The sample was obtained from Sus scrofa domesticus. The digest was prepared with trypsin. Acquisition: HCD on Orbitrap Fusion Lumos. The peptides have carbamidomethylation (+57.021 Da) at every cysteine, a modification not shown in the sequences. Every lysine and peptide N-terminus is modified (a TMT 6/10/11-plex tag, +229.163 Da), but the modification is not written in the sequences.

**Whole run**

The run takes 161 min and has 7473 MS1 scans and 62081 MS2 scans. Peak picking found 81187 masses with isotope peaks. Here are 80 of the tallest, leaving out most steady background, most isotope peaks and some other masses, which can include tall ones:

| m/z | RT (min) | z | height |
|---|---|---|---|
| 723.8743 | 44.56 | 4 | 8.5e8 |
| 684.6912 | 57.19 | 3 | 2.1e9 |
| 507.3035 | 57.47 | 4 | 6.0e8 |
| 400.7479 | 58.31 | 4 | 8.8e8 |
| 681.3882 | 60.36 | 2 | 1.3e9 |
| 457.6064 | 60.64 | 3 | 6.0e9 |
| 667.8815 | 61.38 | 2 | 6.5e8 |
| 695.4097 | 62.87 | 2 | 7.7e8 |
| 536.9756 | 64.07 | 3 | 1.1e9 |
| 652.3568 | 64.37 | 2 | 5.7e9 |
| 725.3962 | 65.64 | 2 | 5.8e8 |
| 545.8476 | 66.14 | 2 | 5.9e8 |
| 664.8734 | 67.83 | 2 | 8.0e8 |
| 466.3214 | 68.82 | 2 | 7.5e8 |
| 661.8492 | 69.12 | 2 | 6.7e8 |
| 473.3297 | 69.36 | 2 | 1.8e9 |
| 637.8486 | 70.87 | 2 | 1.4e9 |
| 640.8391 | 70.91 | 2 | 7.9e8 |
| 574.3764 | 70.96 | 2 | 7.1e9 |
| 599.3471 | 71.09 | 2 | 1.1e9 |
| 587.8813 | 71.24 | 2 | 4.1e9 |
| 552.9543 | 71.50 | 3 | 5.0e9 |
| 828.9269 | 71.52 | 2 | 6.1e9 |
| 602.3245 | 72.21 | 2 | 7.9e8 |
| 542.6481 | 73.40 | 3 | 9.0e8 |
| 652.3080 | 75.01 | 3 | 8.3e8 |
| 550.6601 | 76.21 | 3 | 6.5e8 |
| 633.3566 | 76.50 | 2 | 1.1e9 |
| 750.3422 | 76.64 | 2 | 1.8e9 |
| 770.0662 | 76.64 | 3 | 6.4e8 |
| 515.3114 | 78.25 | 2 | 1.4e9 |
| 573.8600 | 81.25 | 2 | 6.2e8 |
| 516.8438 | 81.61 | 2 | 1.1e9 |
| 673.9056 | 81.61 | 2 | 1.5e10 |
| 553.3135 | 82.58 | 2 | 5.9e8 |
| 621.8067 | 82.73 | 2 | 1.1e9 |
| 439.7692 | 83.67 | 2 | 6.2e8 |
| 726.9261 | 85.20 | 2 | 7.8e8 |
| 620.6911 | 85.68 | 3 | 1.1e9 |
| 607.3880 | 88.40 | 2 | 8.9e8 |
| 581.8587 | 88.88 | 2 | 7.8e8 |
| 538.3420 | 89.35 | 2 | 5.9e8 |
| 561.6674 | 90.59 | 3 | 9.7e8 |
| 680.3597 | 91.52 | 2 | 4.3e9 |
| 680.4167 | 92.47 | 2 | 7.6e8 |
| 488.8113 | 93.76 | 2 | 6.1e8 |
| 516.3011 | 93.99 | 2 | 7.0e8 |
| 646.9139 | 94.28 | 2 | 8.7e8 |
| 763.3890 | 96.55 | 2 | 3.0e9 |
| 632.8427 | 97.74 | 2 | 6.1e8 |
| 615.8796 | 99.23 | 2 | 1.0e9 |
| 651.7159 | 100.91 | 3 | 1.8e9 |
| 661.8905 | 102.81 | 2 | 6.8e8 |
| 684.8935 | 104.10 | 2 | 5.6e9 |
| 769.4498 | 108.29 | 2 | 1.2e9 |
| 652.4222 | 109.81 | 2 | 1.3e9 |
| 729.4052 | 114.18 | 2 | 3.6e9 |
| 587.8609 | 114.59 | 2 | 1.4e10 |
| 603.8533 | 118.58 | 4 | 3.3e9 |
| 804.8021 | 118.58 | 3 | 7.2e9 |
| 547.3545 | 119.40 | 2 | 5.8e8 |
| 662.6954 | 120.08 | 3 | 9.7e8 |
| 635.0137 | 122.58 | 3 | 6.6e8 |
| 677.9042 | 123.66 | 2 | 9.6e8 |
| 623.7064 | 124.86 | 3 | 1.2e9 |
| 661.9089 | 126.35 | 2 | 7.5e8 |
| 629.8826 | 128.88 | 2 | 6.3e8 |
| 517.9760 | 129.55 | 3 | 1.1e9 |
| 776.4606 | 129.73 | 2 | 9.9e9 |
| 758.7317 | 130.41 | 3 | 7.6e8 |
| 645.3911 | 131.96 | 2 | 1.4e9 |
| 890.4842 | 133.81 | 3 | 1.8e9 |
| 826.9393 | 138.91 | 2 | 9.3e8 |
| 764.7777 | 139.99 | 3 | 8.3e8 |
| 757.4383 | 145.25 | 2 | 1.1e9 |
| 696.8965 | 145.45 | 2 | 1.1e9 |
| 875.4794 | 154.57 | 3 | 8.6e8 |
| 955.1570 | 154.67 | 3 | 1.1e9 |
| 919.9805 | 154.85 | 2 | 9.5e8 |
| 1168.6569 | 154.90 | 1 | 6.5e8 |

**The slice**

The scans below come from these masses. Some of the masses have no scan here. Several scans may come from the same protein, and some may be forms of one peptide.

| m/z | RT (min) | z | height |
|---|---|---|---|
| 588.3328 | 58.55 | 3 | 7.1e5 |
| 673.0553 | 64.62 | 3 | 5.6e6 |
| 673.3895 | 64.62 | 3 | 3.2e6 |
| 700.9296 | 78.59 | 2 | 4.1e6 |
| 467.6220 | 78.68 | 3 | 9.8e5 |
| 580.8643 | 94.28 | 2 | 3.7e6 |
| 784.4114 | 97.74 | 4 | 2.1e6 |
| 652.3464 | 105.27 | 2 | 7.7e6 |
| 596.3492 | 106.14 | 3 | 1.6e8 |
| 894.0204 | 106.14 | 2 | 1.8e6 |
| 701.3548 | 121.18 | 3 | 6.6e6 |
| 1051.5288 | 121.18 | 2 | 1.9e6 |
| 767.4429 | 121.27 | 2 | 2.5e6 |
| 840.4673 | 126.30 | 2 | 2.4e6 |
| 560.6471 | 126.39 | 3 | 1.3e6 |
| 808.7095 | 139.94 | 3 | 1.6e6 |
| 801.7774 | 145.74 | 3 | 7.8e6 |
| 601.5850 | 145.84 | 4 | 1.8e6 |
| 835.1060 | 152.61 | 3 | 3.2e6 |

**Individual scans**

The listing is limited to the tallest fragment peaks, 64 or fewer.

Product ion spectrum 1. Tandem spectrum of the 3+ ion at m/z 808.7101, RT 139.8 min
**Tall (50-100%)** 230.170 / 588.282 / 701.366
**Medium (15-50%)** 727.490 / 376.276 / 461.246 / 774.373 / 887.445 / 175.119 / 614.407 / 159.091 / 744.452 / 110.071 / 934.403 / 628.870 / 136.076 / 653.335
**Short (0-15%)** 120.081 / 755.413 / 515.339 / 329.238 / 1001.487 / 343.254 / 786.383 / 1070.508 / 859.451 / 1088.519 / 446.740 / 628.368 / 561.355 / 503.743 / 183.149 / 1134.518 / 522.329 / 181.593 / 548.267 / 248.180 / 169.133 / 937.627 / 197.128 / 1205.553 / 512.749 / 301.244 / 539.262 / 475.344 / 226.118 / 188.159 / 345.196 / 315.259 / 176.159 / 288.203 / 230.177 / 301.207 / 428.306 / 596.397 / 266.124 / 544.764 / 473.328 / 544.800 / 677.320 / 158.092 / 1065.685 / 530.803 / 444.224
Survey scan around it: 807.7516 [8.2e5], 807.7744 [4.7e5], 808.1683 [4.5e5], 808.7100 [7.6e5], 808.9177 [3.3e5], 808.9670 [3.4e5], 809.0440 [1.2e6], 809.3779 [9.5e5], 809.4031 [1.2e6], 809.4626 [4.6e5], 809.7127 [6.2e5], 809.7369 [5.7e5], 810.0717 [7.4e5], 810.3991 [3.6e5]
Interpreted peaks: y1-NH3 (158.092) | immonium W (159.091) | y1 (175.119) | whole tag (230.170) | y4-NH3 (444.224) | y4 (461.246) | b3 (588.282) | y6 (677.320) | b4 (701.366) | y7 (774.373) | a5 (859.451) | b5 (887.445) | y8 (934.403) | b6 (1001.487) | b7-H2O (1070.508) | b7 (1088.519) | y10 (1134.518) | y11 (1205.553)
Best candidate: NEDLWNSMASICPTDGTQR
Estimated confidence: very high

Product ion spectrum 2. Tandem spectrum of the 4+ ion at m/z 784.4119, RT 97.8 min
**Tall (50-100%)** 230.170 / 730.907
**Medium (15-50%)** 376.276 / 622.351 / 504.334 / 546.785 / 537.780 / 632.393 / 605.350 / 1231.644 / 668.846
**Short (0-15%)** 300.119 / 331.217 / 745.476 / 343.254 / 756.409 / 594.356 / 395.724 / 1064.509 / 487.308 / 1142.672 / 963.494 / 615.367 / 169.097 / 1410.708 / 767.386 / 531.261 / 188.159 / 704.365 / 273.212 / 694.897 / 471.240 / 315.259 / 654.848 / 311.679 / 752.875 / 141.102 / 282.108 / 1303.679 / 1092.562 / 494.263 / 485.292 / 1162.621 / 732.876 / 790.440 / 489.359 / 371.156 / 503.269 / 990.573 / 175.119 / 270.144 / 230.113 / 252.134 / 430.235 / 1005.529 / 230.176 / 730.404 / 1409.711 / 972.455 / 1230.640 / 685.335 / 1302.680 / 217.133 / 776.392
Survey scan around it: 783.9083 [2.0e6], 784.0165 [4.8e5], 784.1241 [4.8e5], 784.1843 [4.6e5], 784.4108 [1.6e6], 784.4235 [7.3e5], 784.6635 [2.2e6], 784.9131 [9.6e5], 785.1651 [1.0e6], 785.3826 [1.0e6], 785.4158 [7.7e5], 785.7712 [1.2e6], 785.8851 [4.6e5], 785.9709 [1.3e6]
Interpreted peaks: internal-PA-CO (141.102) | internal-PA (169.097) | internal-TQ (230.113) | whole tag (230.170) | internal-PAT-H2O (252.134) | internal-PAT (270.144) | internal-PSD-H2O (282.108) | internal-PSD (300.119) | b4++ (311.679) | b1 (331.217) | internal-PSDA (371.156) | y1 (376.276) | b6++ (395.724) | b7-H2O++ (430.235) | b3 (485.292) | y2-NH3 (487.308) | b8-H2O++ (494.263) | b8++ (503.269) | y2 (504.334) | b9-H2O++ (537.780) | b9++ (546.785) | a4 (594.356) | y3-NH3 (615.367) | b4 (622.351) | y3 (632.393) | b11++ (668.846) | b12++ (704.365) | b13++ (732.876) | y4 (745.476) | b14-H2O++ (767.386) | b14++ (776.392) | b6 (790.440) | b8 (1005.529) | b9 (1092.562) | y8 (1142.672)
Best candidate: TPGHPASQSPFAGSPSDAAPATQLQQK
Estimated confidence: very high

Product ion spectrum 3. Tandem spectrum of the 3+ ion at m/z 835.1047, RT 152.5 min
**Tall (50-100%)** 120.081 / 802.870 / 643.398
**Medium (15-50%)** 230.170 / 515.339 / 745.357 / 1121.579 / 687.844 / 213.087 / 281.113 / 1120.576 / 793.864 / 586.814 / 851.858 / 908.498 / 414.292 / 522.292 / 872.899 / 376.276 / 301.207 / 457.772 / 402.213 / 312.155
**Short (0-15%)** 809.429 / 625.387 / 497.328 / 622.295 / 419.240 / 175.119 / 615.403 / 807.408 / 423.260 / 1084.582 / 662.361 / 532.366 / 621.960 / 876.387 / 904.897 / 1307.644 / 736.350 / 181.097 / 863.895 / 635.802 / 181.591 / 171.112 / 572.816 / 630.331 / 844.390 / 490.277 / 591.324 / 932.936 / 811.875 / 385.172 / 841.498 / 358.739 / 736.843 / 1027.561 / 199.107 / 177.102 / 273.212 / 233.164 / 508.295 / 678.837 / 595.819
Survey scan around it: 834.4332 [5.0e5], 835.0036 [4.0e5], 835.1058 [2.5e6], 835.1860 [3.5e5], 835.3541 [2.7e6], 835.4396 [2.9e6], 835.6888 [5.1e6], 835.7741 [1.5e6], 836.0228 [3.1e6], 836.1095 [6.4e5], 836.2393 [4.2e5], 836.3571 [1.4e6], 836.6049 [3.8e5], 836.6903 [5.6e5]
Interpreted peaks: immonium F (120.081) | y1 (175.119) | whole tag (230.170) | a1 (273.212) | b1 (301.207) | internal-PDV (312.155) | internal-PTAD (385.172) | y3-NH3 (402.213) | b2 (414.292) | y3 (419.240) | y4 (490.277) | b3-H2O (497.328) | b3 (515.339) | y5 (591.324) | a4 (615.403) | b4-H2O (625.387) | b4 (643.398) | y6 (662.361) | y7 (809.429) | b6 (841.498) | y8 (908.498) | b8 (1027.561) | b9 (1084.582) | y10 (1120.576) | y10 isotope (1121.579)
Best candidate: ALTQPTADGLGEPDVFATAPFR
Estimated confidence: very high

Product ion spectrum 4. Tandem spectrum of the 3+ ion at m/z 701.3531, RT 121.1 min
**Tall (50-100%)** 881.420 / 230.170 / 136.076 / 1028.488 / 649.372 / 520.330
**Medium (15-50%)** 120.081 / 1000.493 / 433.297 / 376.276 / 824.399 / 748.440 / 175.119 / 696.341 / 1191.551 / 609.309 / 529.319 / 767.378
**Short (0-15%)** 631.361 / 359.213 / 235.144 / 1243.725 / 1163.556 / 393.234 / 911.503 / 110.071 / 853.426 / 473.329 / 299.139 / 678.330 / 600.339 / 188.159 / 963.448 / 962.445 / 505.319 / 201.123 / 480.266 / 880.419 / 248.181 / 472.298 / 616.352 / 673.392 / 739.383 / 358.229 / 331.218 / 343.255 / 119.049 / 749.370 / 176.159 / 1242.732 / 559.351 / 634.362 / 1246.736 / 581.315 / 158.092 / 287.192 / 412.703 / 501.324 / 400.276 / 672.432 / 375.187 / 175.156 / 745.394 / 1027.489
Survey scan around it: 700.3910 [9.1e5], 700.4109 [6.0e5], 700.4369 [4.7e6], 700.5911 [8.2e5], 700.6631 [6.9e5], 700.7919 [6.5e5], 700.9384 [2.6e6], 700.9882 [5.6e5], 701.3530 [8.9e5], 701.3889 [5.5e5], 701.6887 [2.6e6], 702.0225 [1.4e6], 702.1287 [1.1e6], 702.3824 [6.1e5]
Interpreted peaks: immonium F (120.081) | immonium Y (136.076) | whole tag (230.170) | y1 (376.276) | b1 (393.234) | y2 (433.297) | b2 (480.266) | y3 (520.330) | a3 (581.315) | b3 (609.309) | y4-H2O (631.361) | y4 (649.372) | b4-H2O (678.330) | b4 (696.341) | a5 (739.383) | y5 (748.440) | b5-H2O (749.370) | b5 (767.378) | b6 (824.399) | a7 (853.426) | b7 (881.420) | y6 (911.503) | a8 (1000.493) | b8 (1028.488) | a9 (1163.556) | b9 (1191.551)
Best candidate: YSESAGGFYYVESGK
Estimated confidence: very high

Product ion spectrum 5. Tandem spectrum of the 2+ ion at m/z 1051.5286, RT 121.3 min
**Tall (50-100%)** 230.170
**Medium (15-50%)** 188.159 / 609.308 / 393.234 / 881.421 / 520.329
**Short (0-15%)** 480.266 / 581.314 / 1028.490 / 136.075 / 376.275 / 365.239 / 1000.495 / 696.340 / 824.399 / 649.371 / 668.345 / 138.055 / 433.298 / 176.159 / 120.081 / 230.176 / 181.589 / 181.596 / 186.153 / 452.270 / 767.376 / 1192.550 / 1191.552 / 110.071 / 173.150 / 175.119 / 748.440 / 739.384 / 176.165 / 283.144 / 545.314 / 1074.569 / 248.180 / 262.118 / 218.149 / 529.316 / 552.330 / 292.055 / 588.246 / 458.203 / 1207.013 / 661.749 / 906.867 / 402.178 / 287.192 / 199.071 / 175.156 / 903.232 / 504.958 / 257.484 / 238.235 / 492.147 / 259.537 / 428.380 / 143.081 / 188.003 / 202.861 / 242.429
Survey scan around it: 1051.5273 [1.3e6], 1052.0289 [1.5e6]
Same neutral mass as scan 4, at another charge and at about the same time. Recurring here: that scan's b7, b8, b9, y1, y2, y3, y4 and y5.
Interpreted peaks: immonium F (120.081) | immonium Y (136.075) | whole tag (230.170) | internal-GGF (262.118) | a1 (365.239) | y1 (376.275) | b1 (393.234) | y2 (433.298) | a2 (452.270) | b2 (480.266) | y3 (520.329) | a3 (581.314) | b3 (609.308) | y4 (649.371) | y10++ (668.345) | b4 (696.340) | a5 (739.384) | y5 (748.440) | b5 (767.376) | b6 (824.399) | b7 (881.421) | a8 (1000.495) | b8 (1028.490) | y7 (1074.569) | b9 (1191.552) | b9 isotope (1192.550)
Best candidate: YSESAGGFYYVESGK
Estimated confidence: very high

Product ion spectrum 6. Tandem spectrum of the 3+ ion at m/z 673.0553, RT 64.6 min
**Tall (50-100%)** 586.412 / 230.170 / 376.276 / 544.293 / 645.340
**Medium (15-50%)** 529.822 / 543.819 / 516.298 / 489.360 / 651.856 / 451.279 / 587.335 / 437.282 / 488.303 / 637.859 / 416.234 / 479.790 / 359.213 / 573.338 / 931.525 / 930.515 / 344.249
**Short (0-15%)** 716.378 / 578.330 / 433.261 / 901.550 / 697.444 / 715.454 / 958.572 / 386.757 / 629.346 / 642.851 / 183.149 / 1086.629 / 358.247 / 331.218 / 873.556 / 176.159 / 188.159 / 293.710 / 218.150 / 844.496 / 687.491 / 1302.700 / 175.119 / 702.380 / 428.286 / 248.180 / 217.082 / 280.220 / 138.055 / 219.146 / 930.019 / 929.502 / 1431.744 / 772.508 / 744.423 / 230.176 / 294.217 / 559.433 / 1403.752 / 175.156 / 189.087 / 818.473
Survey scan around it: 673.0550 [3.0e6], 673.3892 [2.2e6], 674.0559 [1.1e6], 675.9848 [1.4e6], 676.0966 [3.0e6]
Interpreted peaks: internal-SE-CO (189.087) | internal-SE (217.082) | whole tag (230.170) | y3++ (293.710) | b1++ (294.217) | b3++ (358.247) | y1 (376.276) | b4++ (386.757) | b5++ (451.279) | b6++ (479.790) | y2 (489.360) | b7++ (543.819) | a1 (559.433) | b8-H2O++ (578.330) | y3 (586.412) | b8++ (587.335) | b9-H2O++ (642.851) | b9++ (651.856) | a3 (687.491) | y4-H2O (697.444) | y4 (715.454) | b10++ (716.378) | b4 (772.508) | y5 (844.496) | a5 (873.556) | b5 (901.550) | y6 (931.525) | b6 (958.572) | b7 (1086.629) | b9 (1302.700) | a10 (1403.752) | b10 (1431.744)
Best candidate: KGAGEGQSEEPLK
Estimated confidence: very high

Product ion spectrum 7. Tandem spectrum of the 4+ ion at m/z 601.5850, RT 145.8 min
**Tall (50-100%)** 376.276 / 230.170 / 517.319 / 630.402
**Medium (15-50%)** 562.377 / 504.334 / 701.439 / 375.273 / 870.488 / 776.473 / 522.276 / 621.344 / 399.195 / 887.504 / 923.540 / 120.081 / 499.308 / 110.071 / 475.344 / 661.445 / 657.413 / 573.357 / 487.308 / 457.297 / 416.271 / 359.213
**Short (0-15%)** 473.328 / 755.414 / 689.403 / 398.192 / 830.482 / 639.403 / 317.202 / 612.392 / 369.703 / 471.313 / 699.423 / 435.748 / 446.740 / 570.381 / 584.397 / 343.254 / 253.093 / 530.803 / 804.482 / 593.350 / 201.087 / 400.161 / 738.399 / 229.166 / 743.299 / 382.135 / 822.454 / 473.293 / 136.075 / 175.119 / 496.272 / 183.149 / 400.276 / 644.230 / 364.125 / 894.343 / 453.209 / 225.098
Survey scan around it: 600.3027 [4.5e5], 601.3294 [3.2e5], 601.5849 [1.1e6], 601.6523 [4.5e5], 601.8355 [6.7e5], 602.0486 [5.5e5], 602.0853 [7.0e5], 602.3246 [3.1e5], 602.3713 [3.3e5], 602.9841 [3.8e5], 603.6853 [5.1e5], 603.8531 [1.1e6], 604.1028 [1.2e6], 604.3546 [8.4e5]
Interpreted peaks: immonium H (110.071) | immonium F (120.081) | internal-AE (201.087) | internal-DH-CO (225.098) | whole tag (230.170) | internal-DH (253.093) | b1 (317.202) | internal-EDH-H2O (364.125) | y1 (376.276) | internal-EDH (382.135) | internal-DHF (400.161) | b2 (416.271) | y2 (475.344) | b3-H2O (499.308) | b3 (517.319) | y7++ (530.803) | y3 (562.377) | b4-H2O (612.392) | b4 (630.402) | y4 (661.445) | b5 (701.439) | y5 (776.473) | b6 (830.482) | b7 (887.504) | y6 (923.540)
Best candidate: SVTLAEGLVEDHFDVSVK
Estimated confidence: very high

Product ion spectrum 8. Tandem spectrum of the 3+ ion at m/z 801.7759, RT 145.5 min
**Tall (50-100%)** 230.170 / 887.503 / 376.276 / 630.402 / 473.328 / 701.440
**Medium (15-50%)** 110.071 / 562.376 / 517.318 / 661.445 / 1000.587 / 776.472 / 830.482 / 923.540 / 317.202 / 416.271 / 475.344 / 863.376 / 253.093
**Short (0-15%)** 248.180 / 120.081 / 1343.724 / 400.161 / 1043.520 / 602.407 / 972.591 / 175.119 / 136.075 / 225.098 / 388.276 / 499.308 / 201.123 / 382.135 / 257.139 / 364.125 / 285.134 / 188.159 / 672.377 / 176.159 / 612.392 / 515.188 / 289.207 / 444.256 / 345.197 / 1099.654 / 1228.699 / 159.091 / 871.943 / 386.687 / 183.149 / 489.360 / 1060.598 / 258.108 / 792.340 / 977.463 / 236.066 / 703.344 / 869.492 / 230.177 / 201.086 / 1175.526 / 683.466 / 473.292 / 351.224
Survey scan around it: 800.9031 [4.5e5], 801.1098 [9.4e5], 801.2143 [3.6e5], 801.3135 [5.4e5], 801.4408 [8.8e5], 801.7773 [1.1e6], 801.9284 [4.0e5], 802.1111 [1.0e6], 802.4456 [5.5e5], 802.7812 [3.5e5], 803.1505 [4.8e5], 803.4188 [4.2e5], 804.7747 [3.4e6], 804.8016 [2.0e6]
The same neutral mass as scan 7, in a different charge state and at about the same time. The peaks in common include that scan's b6, b7, y1, y2, y3, y4, y5 and y6.
Interpreted peaks: immonium H (110.071) | immonium F (120.081) | internal-AE (201.086) | internal-VT (201.123) | internal-DH-CO (225.098) | whole tag (230.170) | internal-DH (253.093) | internal-HF-CO (257.139) | internal-AEG (258.108) | internal-HF (285.134) | a1 (289.207) | b1 (317.202) | internal-EDH-H2O (364.125) | y1 (376.276) | internal-EDH (382.135) | a2 (388.276) | internal-DHF (400.161) | b2 (416.271) | y2 (475.344) | b3-H2O (499.308) | internal-DHFD (515.188) | b3 (517.318) | y3 (562.376) | a4 (602.407) | b4-H2O (612.392) | b4 (630.402) | y4 (661.445) | b5 (701.440) | y5 (776.472) | b6 (830.482) | b7-H2O (869.492) | b14++ (871.943) | b7 (887.503) | y6 (923.540) | a8 (972.591) | b8 (1000.587) | y7 (1060.598) | b9 (1099.654) | b10 (1228.699) | b11 (1343.724)
Best candidate: SVTLAEGLVEDHFDVSVK
Estimated confidence: very high

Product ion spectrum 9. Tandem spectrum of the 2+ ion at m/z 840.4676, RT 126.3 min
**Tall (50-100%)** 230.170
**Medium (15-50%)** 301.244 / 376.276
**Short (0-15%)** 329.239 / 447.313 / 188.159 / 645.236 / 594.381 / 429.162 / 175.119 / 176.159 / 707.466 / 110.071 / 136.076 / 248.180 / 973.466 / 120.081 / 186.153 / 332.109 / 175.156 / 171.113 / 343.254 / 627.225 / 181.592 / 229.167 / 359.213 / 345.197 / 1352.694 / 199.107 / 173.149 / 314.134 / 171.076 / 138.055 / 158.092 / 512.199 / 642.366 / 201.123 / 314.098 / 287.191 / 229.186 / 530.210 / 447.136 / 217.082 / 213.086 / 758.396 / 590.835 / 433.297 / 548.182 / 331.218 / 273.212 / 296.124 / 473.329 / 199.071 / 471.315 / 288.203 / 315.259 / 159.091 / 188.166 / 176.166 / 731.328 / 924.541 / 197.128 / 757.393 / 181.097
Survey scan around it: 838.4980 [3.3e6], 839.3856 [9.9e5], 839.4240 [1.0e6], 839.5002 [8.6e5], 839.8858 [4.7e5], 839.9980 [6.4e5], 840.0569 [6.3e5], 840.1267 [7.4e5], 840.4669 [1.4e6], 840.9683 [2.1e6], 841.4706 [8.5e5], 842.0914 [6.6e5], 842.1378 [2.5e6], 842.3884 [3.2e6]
Interpreted peaks: immonium F (120.081) | whole tag (230.170) | internal-PTD-H2O (296.124) | a1 (301.244) | internal-TDD-H2O (314.098) | internal-PTD (314.134) | b1 (329.239) | internal-TDD (332.109) | y1 (376.276) | internal-PTDD (429.162) | internal-DDTD (447.136) | y2 (447.313) | internal-PTDDT (530.210) | y3 (594.381) | b4 (642.366) | internal-PTDDTD (645.236) | y4 (707.466) | b5 (757.393) | b7 (973.466)
Best candidate: VPTDDTDIFAK
Estimated confidence: very high

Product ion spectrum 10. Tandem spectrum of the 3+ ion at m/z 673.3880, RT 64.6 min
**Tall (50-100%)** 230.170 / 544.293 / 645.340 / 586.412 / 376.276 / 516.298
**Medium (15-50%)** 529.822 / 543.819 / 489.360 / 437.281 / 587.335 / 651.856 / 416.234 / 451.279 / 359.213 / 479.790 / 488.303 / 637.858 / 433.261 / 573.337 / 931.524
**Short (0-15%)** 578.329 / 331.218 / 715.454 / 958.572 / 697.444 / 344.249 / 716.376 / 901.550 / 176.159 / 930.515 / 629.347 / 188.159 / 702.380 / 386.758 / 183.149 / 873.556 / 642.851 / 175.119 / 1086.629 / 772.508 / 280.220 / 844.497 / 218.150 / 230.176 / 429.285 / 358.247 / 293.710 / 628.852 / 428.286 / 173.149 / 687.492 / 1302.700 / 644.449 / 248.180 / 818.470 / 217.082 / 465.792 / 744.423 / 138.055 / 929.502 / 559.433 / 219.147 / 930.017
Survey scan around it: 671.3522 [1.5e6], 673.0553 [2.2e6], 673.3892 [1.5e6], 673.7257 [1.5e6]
Interpreted peaks: internal-SE (217.082) | whole tag (230.170) | y3++ (293.710) | b3++ (358.247) | y1 (376.276) | b4++ (386.758) | b5++ (451.279) | b6++ (479.790) | y2 (489.360) | b7++ (543.819) | a1 (559.433) | b8-H2O++ (578.329) | y3 (586.412) | b8++ (587.335) | b9-H2O++ (642.851) | b2 (644.449) | b9++ (651.856) | a3 (687.492) | y4-H2O (697.444) | y4 (715.454) | b10++ (716.376) | b4 (772.508) | y5 (844.497) | a5 (873.556) | b5 (901.550) | y6 (931.524) | b6 (958.572) | b7 (1086.629) | b9 (1302.700)
Best candidate: KGAGEGQSEEPLK via the M+1 peak
Estimated confidence: very high

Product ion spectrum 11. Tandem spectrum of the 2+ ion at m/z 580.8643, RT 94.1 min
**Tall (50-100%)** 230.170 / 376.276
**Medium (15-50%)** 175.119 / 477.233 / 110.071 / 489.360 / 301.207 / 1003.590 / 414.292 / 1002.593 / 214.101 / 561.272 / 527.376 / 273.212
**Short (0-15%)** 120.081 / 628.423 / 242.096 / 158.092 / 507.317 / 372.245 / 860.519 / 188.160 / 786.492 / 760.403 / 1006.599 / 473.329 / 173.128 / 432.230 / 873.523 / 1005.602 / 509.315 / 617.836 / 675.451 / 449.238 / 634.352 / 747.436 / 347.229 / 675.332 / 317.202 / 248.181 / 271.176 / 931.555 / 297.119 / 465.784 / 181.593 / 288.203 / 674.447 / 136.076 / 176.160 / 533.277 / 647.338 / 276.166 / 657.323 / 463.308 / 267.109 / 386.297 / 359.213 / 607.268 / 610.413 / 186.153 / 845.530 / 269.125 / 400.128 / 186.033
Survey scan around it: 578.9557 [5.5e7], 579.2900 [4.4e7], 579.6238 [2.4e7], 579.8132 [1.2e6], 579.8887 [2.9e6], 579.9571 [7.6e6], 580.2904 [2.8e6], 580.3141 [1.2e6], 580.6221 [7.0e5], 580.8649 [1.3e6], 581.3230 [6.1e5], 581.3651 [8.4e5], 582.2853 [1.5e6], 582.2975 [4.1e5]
Interpreted peaks: y1-NH3 (158.092) | y1 (175.119) | whole tag (230.170) | y2-NH3 (271.176) | a1 (273.212) | y2 (288.203) | b1 (301.207) | a2 (386.297) | b2 (414.292) | b3 (527.376) | b4-H2O (610.413) | b4 (628.423) | y6 (634.352) | y7 (747.436) | b6 (786.492) | a7 (845.530) | y8 (860.519) | b7 (873.523)
Best candidate: ALLTTGSLR
Estimated confidence: very high

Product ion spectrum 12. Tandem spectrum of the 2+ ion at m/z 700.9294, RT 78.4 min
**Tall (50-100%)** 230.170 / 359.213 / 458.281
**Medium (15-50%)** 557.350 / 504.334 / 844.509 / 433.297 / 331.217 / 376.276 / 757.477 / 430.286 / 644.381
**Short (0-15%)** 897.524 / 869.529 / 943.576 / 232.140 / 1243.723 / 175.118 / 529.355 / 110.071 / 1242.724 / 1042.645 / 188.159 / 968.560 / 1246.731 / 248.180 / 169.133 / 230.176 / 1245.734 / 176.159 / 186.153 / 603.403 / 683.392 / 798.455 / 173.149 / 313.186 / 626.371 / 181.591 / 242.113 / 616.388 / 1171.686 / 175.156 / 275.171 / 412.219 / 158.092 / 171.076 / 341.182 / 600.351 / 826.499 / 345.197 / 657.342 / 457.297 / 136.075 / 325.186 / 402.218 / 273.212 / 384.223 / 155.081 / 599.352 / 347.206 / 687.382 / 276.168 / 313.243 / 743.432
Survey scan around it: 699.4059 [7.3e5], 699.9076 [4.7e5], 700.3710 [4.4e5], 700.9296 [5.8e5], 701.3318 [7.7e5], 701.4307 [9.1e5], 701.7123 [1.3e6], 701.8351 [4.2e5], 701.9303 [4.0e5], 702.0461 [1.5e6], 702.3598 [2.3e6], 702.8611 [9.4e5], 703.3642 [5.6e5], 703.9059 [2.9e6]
Interpreted peaks: internal-GP (155.081) | whole tag (230.170) | internal-SGP (242.113) | internal-GPVA (325.186) | a1 (331.217) | internal-VSGP (341.182) | b1 (359.213) | y1 (376.276) | a2 (430.286) | y2 (433.297) | b2 (458.281) | y3 (504.334) | a3 (529.355) | b3 (557.350) | y4 (603.403) | a4 (616.388) | b4-H2O (626.371) | b4 (644.381) | b5-H2O (683.392) | y6 (757.477) | b6 (798.455) | y7-H2O (826.499) | y7 (844.509) | a7 (869.529) | b7 (897.524) | y8 (943.576) | b8 (968.560) | y9 (1042.645)
Best candidate: EVVSGPVAGK
Estimated confidence: very high

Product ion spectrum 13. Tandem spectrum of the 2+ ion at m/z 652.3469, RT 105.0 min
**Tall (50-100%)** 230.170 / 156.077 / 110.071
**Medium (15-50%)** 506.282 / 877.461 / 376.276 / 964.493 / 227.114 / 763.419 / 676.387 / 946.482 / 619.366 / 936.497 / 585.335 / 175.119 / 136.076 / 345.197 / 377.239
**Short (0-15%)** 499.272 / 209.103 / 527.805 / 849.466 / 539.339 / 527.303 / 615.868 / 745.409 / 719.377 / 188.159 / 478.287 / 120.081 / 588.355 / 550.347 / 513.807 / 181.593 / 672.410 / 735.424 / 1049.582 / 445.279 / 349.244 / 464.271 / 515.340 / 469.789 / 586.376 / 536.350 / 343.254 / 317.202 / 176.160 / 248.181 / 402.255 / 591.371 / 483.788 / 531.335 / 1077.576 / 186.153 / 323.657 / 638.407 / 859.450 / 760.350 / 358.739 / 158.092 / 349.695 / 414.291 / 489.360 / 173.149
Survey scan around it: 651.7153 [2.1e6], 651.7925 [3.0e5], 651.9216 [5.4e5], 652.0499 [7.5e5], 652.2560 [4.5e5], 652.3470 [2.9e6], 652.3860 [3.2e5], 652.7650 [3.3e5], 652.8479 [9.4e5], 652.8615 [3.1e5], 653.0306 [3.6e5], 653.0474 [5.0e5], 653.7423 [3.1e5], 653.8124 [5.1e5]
Interpreted peaks: immonium H (110.071) | immonium F (120.081) | y1 (156.077) | y2-H2O (209.103) | y2 (227.114) | whole tag (230.170) | a1 (349.244) | b1 (377.239) | a2 (478.287) | b2 (506.282) | a3 (591.371) | b3 (619.366) | b4 (676.387) | a5 (735.424) | b5-H2O (745.409) | b5 (763.419) | a6 (849.466) | b6-H2O (859.450) | b6 (877.461) | a7 (936.497) | b7-H2O (946.482) | b7 (964.493) | a8 (1049.582) | b8 (1077.576)
Best candidate: FELGSNSIAH
Estimated confidence: very high

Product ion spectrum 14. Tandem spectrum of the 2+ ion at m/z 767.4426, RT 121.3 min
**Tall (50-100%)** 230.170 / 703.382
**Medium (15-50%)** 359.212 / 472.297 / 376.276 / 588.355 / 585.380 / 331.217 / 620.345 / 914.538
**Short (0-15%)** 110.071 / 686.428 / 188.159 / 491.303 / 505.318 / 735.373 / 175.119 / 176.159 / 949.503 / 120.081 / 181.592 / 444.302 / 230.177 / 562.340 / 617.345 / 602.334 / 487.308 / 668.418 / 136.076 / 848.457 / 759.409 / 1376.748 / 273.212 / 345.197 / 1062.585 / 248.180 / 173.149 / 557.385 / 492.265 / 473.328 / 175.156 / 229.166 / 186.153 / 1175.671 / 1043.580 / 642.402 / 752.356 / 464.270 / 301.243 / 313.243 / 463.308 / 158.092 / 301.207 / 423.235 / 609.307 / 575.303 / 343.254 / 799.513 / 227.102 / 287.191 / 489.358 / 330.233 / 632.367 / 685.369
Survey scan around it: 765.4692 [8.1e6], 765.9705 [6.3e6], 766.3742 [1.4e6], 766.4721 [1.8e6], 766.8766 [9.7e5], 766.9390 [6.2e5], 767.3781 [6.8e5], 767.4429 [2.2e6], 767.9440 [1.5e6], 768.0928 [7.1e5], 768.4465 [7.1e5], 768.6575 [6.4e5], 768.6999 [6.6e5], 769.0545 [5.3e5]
Interpreted peaks: whole tag (230.170) | a1 (331.217) | b1 (359.212) | a2 (444.302) | b2 (472.297) | y2 (491.303) | a3 (557.385) | b3 (585.380) | y3-H2O (602.334) | y3 (620.345) | b4-H2O (668.418) | b4 (686.428) | y4 (735.373) | b5 (799.513) | y5 (848.457) | b6 (914.538) | y6 (949.503) | b7 (1043.580) | y7 (1062.585) | y8 (1175.671)
Best candidate: ELLTLDEKD
Estimated confidence: very high

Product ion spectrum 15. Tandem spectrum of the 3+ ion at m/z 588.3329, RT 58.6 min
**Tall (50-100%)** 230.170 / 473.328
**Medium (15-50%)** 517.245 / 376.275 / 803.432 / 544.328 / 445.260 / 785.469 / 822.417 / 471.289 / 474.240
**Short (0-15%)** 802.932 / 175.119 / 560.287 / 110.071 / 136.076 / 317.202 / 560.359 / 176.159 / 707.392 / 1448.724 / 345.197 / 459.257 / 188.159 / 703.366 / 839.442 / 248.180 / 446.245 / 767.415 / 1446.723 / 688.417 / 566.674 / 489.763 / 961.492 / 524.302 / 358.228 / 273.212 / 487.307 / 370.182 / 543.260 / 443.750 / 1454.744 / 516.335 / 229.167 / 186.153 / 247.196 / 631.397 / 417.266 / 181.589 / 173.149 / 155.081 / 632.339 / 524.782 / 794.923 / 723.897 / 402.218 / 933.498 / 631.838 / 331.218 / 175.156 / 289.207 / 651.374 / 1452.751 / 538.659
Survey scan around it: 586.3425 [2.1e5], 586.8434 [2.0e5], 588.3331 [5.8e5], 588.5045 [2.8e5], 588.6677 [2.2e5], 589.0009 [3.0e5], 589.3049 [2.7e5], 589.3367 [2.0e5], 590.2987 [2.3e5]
Interpreted peaks: immonium Y (136.076) | whole tag (230.170) | a1 (289.207) | b1 (317.202) | y1 (376.275) | a3 (417.266) | b3 (445.260) | y7++ (471.289) | y2 (473.328) | b7++ (489.763) | a4 (516.335) | b4 (544.328) | y3 (560.359) | y4 (631.397) | y5 (688.417) | b5 (707.392) | y12++ (723.897) | y6 (785.469) | b6 (822.417) | b7-NH3 (961.492)
Best candidate: SGAVYDRPGASPK
Estimated confidence: very high

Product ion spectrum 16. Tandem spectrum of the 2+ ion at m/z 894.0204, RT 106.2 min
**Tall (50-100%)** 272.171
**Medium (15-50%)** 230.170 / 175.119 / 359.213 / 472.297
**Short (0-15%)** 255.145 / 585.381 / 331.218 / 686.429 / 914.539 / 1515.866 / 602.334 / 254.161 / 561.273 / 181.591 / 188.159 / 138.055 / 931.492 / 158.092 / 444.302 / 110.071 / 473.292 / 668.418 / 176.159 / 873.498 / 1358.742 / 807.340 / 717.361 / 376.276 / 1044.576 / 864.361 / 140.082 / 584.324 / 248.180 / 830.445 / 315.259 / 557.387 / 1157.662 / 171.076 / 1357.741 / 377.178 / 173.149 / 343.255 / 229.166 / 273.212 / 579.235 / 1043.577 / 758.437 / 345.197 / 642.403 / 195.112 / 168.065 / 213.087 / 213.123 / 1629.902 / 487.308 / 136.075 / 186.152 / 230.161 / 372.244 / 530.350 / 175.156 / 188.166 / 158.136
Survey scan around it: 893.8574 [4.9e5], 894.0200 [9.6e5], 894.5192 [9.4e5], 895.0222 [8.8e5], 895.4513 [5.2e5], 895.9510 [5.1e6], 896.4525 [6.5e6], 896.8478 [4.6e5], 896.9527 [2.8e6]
Relative to scan 14, the neutral mass is about 253.16 Da heavier. The peaks in common include that scan's b1, b2, b3, b4, b6 and b7. Moved by the same mass: that scan's y3 to 873.498 (y5 here).
Interpreted peaks: y1-NH3 (158.092) | y1 (175.119) | internal-DP (213.087) | whole tag (230.170) | y2-H2O (254.161) | y2-NH3 (255.145) | y2 (272.171) | a1 (331.218) | b1 (359.213) | a2 (444.302) | b2 (472.297) | internal-KD (473.292) | internal-EK (487.308) | a3 (557.387) | internal-DEK-H2O (584.324) | b3 (585.381) | internal-DEK (602.334) | b4-H2O (668.418) | b4 (686.429) | internal-DEKD (717.361) | b9++ (758.437) | y5 (873.498) | b6 (914.539) | b7 (1043.577) | b9 (1515.866)
Best candidate: ELLTLDEKDPR
Estimated confidence: very high

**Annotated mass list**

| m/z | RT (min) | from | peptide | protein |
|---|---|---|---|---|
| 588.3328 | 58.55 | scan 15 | SGAVYDRPGASPK | Nucleoporin 160 (A0A4X1VKH6) |
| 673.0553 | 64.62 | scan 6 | KGAGEGQSEEPLK | Endoplasmic reticulum aminopeptidase 1 (A0A8D0QZ77) |
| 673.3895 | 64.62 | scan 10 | KGAGEGQSEEPLK via the M+1 peak | Endoplasmic reticulum aminopeptidase 1 (A0A8D0QZ77) |
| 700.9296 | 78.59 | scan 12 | EVVSGPVAGK | AP2-associated protein kinase 1 (A0A8D1M863) |
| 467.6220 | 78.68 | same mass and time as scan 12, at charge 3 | EVVSGPVAGK | AP2-associated protein kinase 1 (A0A8D1M863) |
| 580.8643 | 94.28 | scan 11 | ALLTTGSLR | SYNJ1 |
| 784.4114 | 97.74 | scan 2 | TPGHPASQSPFAGSPSDAAPATQLQQK | SYNJ1 |
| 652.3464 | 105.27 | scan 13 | FELGSNSIAH | Endoplasmic reticulum aminopeptidase 1 (A0A8D0QZ77) |
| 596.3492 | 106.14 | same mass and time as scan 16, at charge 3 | ELLTLDEKDPR | RPS9 |
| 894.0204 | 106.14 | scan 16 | ELLTLDEKDPR | RPS9 |
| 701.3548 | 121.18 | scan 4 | YSESAGGFYYVESGK | Nucleoporin 160 (A0A4X1VKH6) |
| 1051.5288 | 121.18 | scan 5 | YSESAGGFYYVESGK | Nucleoporin 160 (A0A4X1VKH6) |
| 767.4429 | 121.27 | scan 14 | ELLTLDEKD | RPS9 |
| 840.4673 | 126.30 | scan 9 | VPTDDTDIFAK | AP2-associated protein kinase 1 (A0A8D1M863) |
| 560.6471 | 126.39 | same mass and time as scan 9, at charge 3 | VPTDDTDIFAK | AP2-associated protein kinase 1 (A0A8D1M863) |
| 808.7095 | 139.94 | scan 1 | NEDLWNSMASICPTDGTQR | Endoplasmic reticulum aminopeptidase 1 (A0A8D0QZ77) |
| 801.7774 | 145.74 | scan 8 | SVTLAEGLVEDHFDVSVK | Endoplasmic reticulum aminopeptidase 1 (A0A8D0QZ77) |
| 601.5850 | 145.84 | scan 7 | SVTLAEGLVEDHFDVSVK | Endoplasmic reticulum aminopeptidase 1 (A0A8D0QZ77) |
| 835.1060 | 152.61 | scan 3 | ALTQPTADGLGEPDVFATAPFR | AP2-associated protein kinase 1 (A0A8D1M863) |

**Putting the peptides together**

- Scans 1, 6, 7, 8, 10 and 13: 4 peptides of Endoplasmic reticulum aminopeptidase 1 (A0A8D0QZ77). These scans cover residues 221-233, 336-353, 587-605 and 976-985 of its 1053 residues.
- Scans 2 and 11: 2 peptides of Synaptojanin-1 (SYNJ1, A0A8D1L0K7). These scans cover residues 495-503 and 1075-1101 of its 1576 residues.
- Scans 3, 9 and 12: 3 peptides of AP2-associated protein kinase 1 (A0A8D1M863). These scans cover residues 1073-1094, 1098-1108 and 1234-1243 of its 1320 residues.
- Scans 4, 5 and 15: 2 peptides of Nucleoporin 160 (A0A4X1VKH6). These scans cover residues 80-94 and 1148-1160 of its 1437 residues.
- Scans 14 and 16: 2 peptides of Small ribosomal subunit protein uS4 (RPS9, Q29197). These scans cover residues 57-67 of its 130 residues.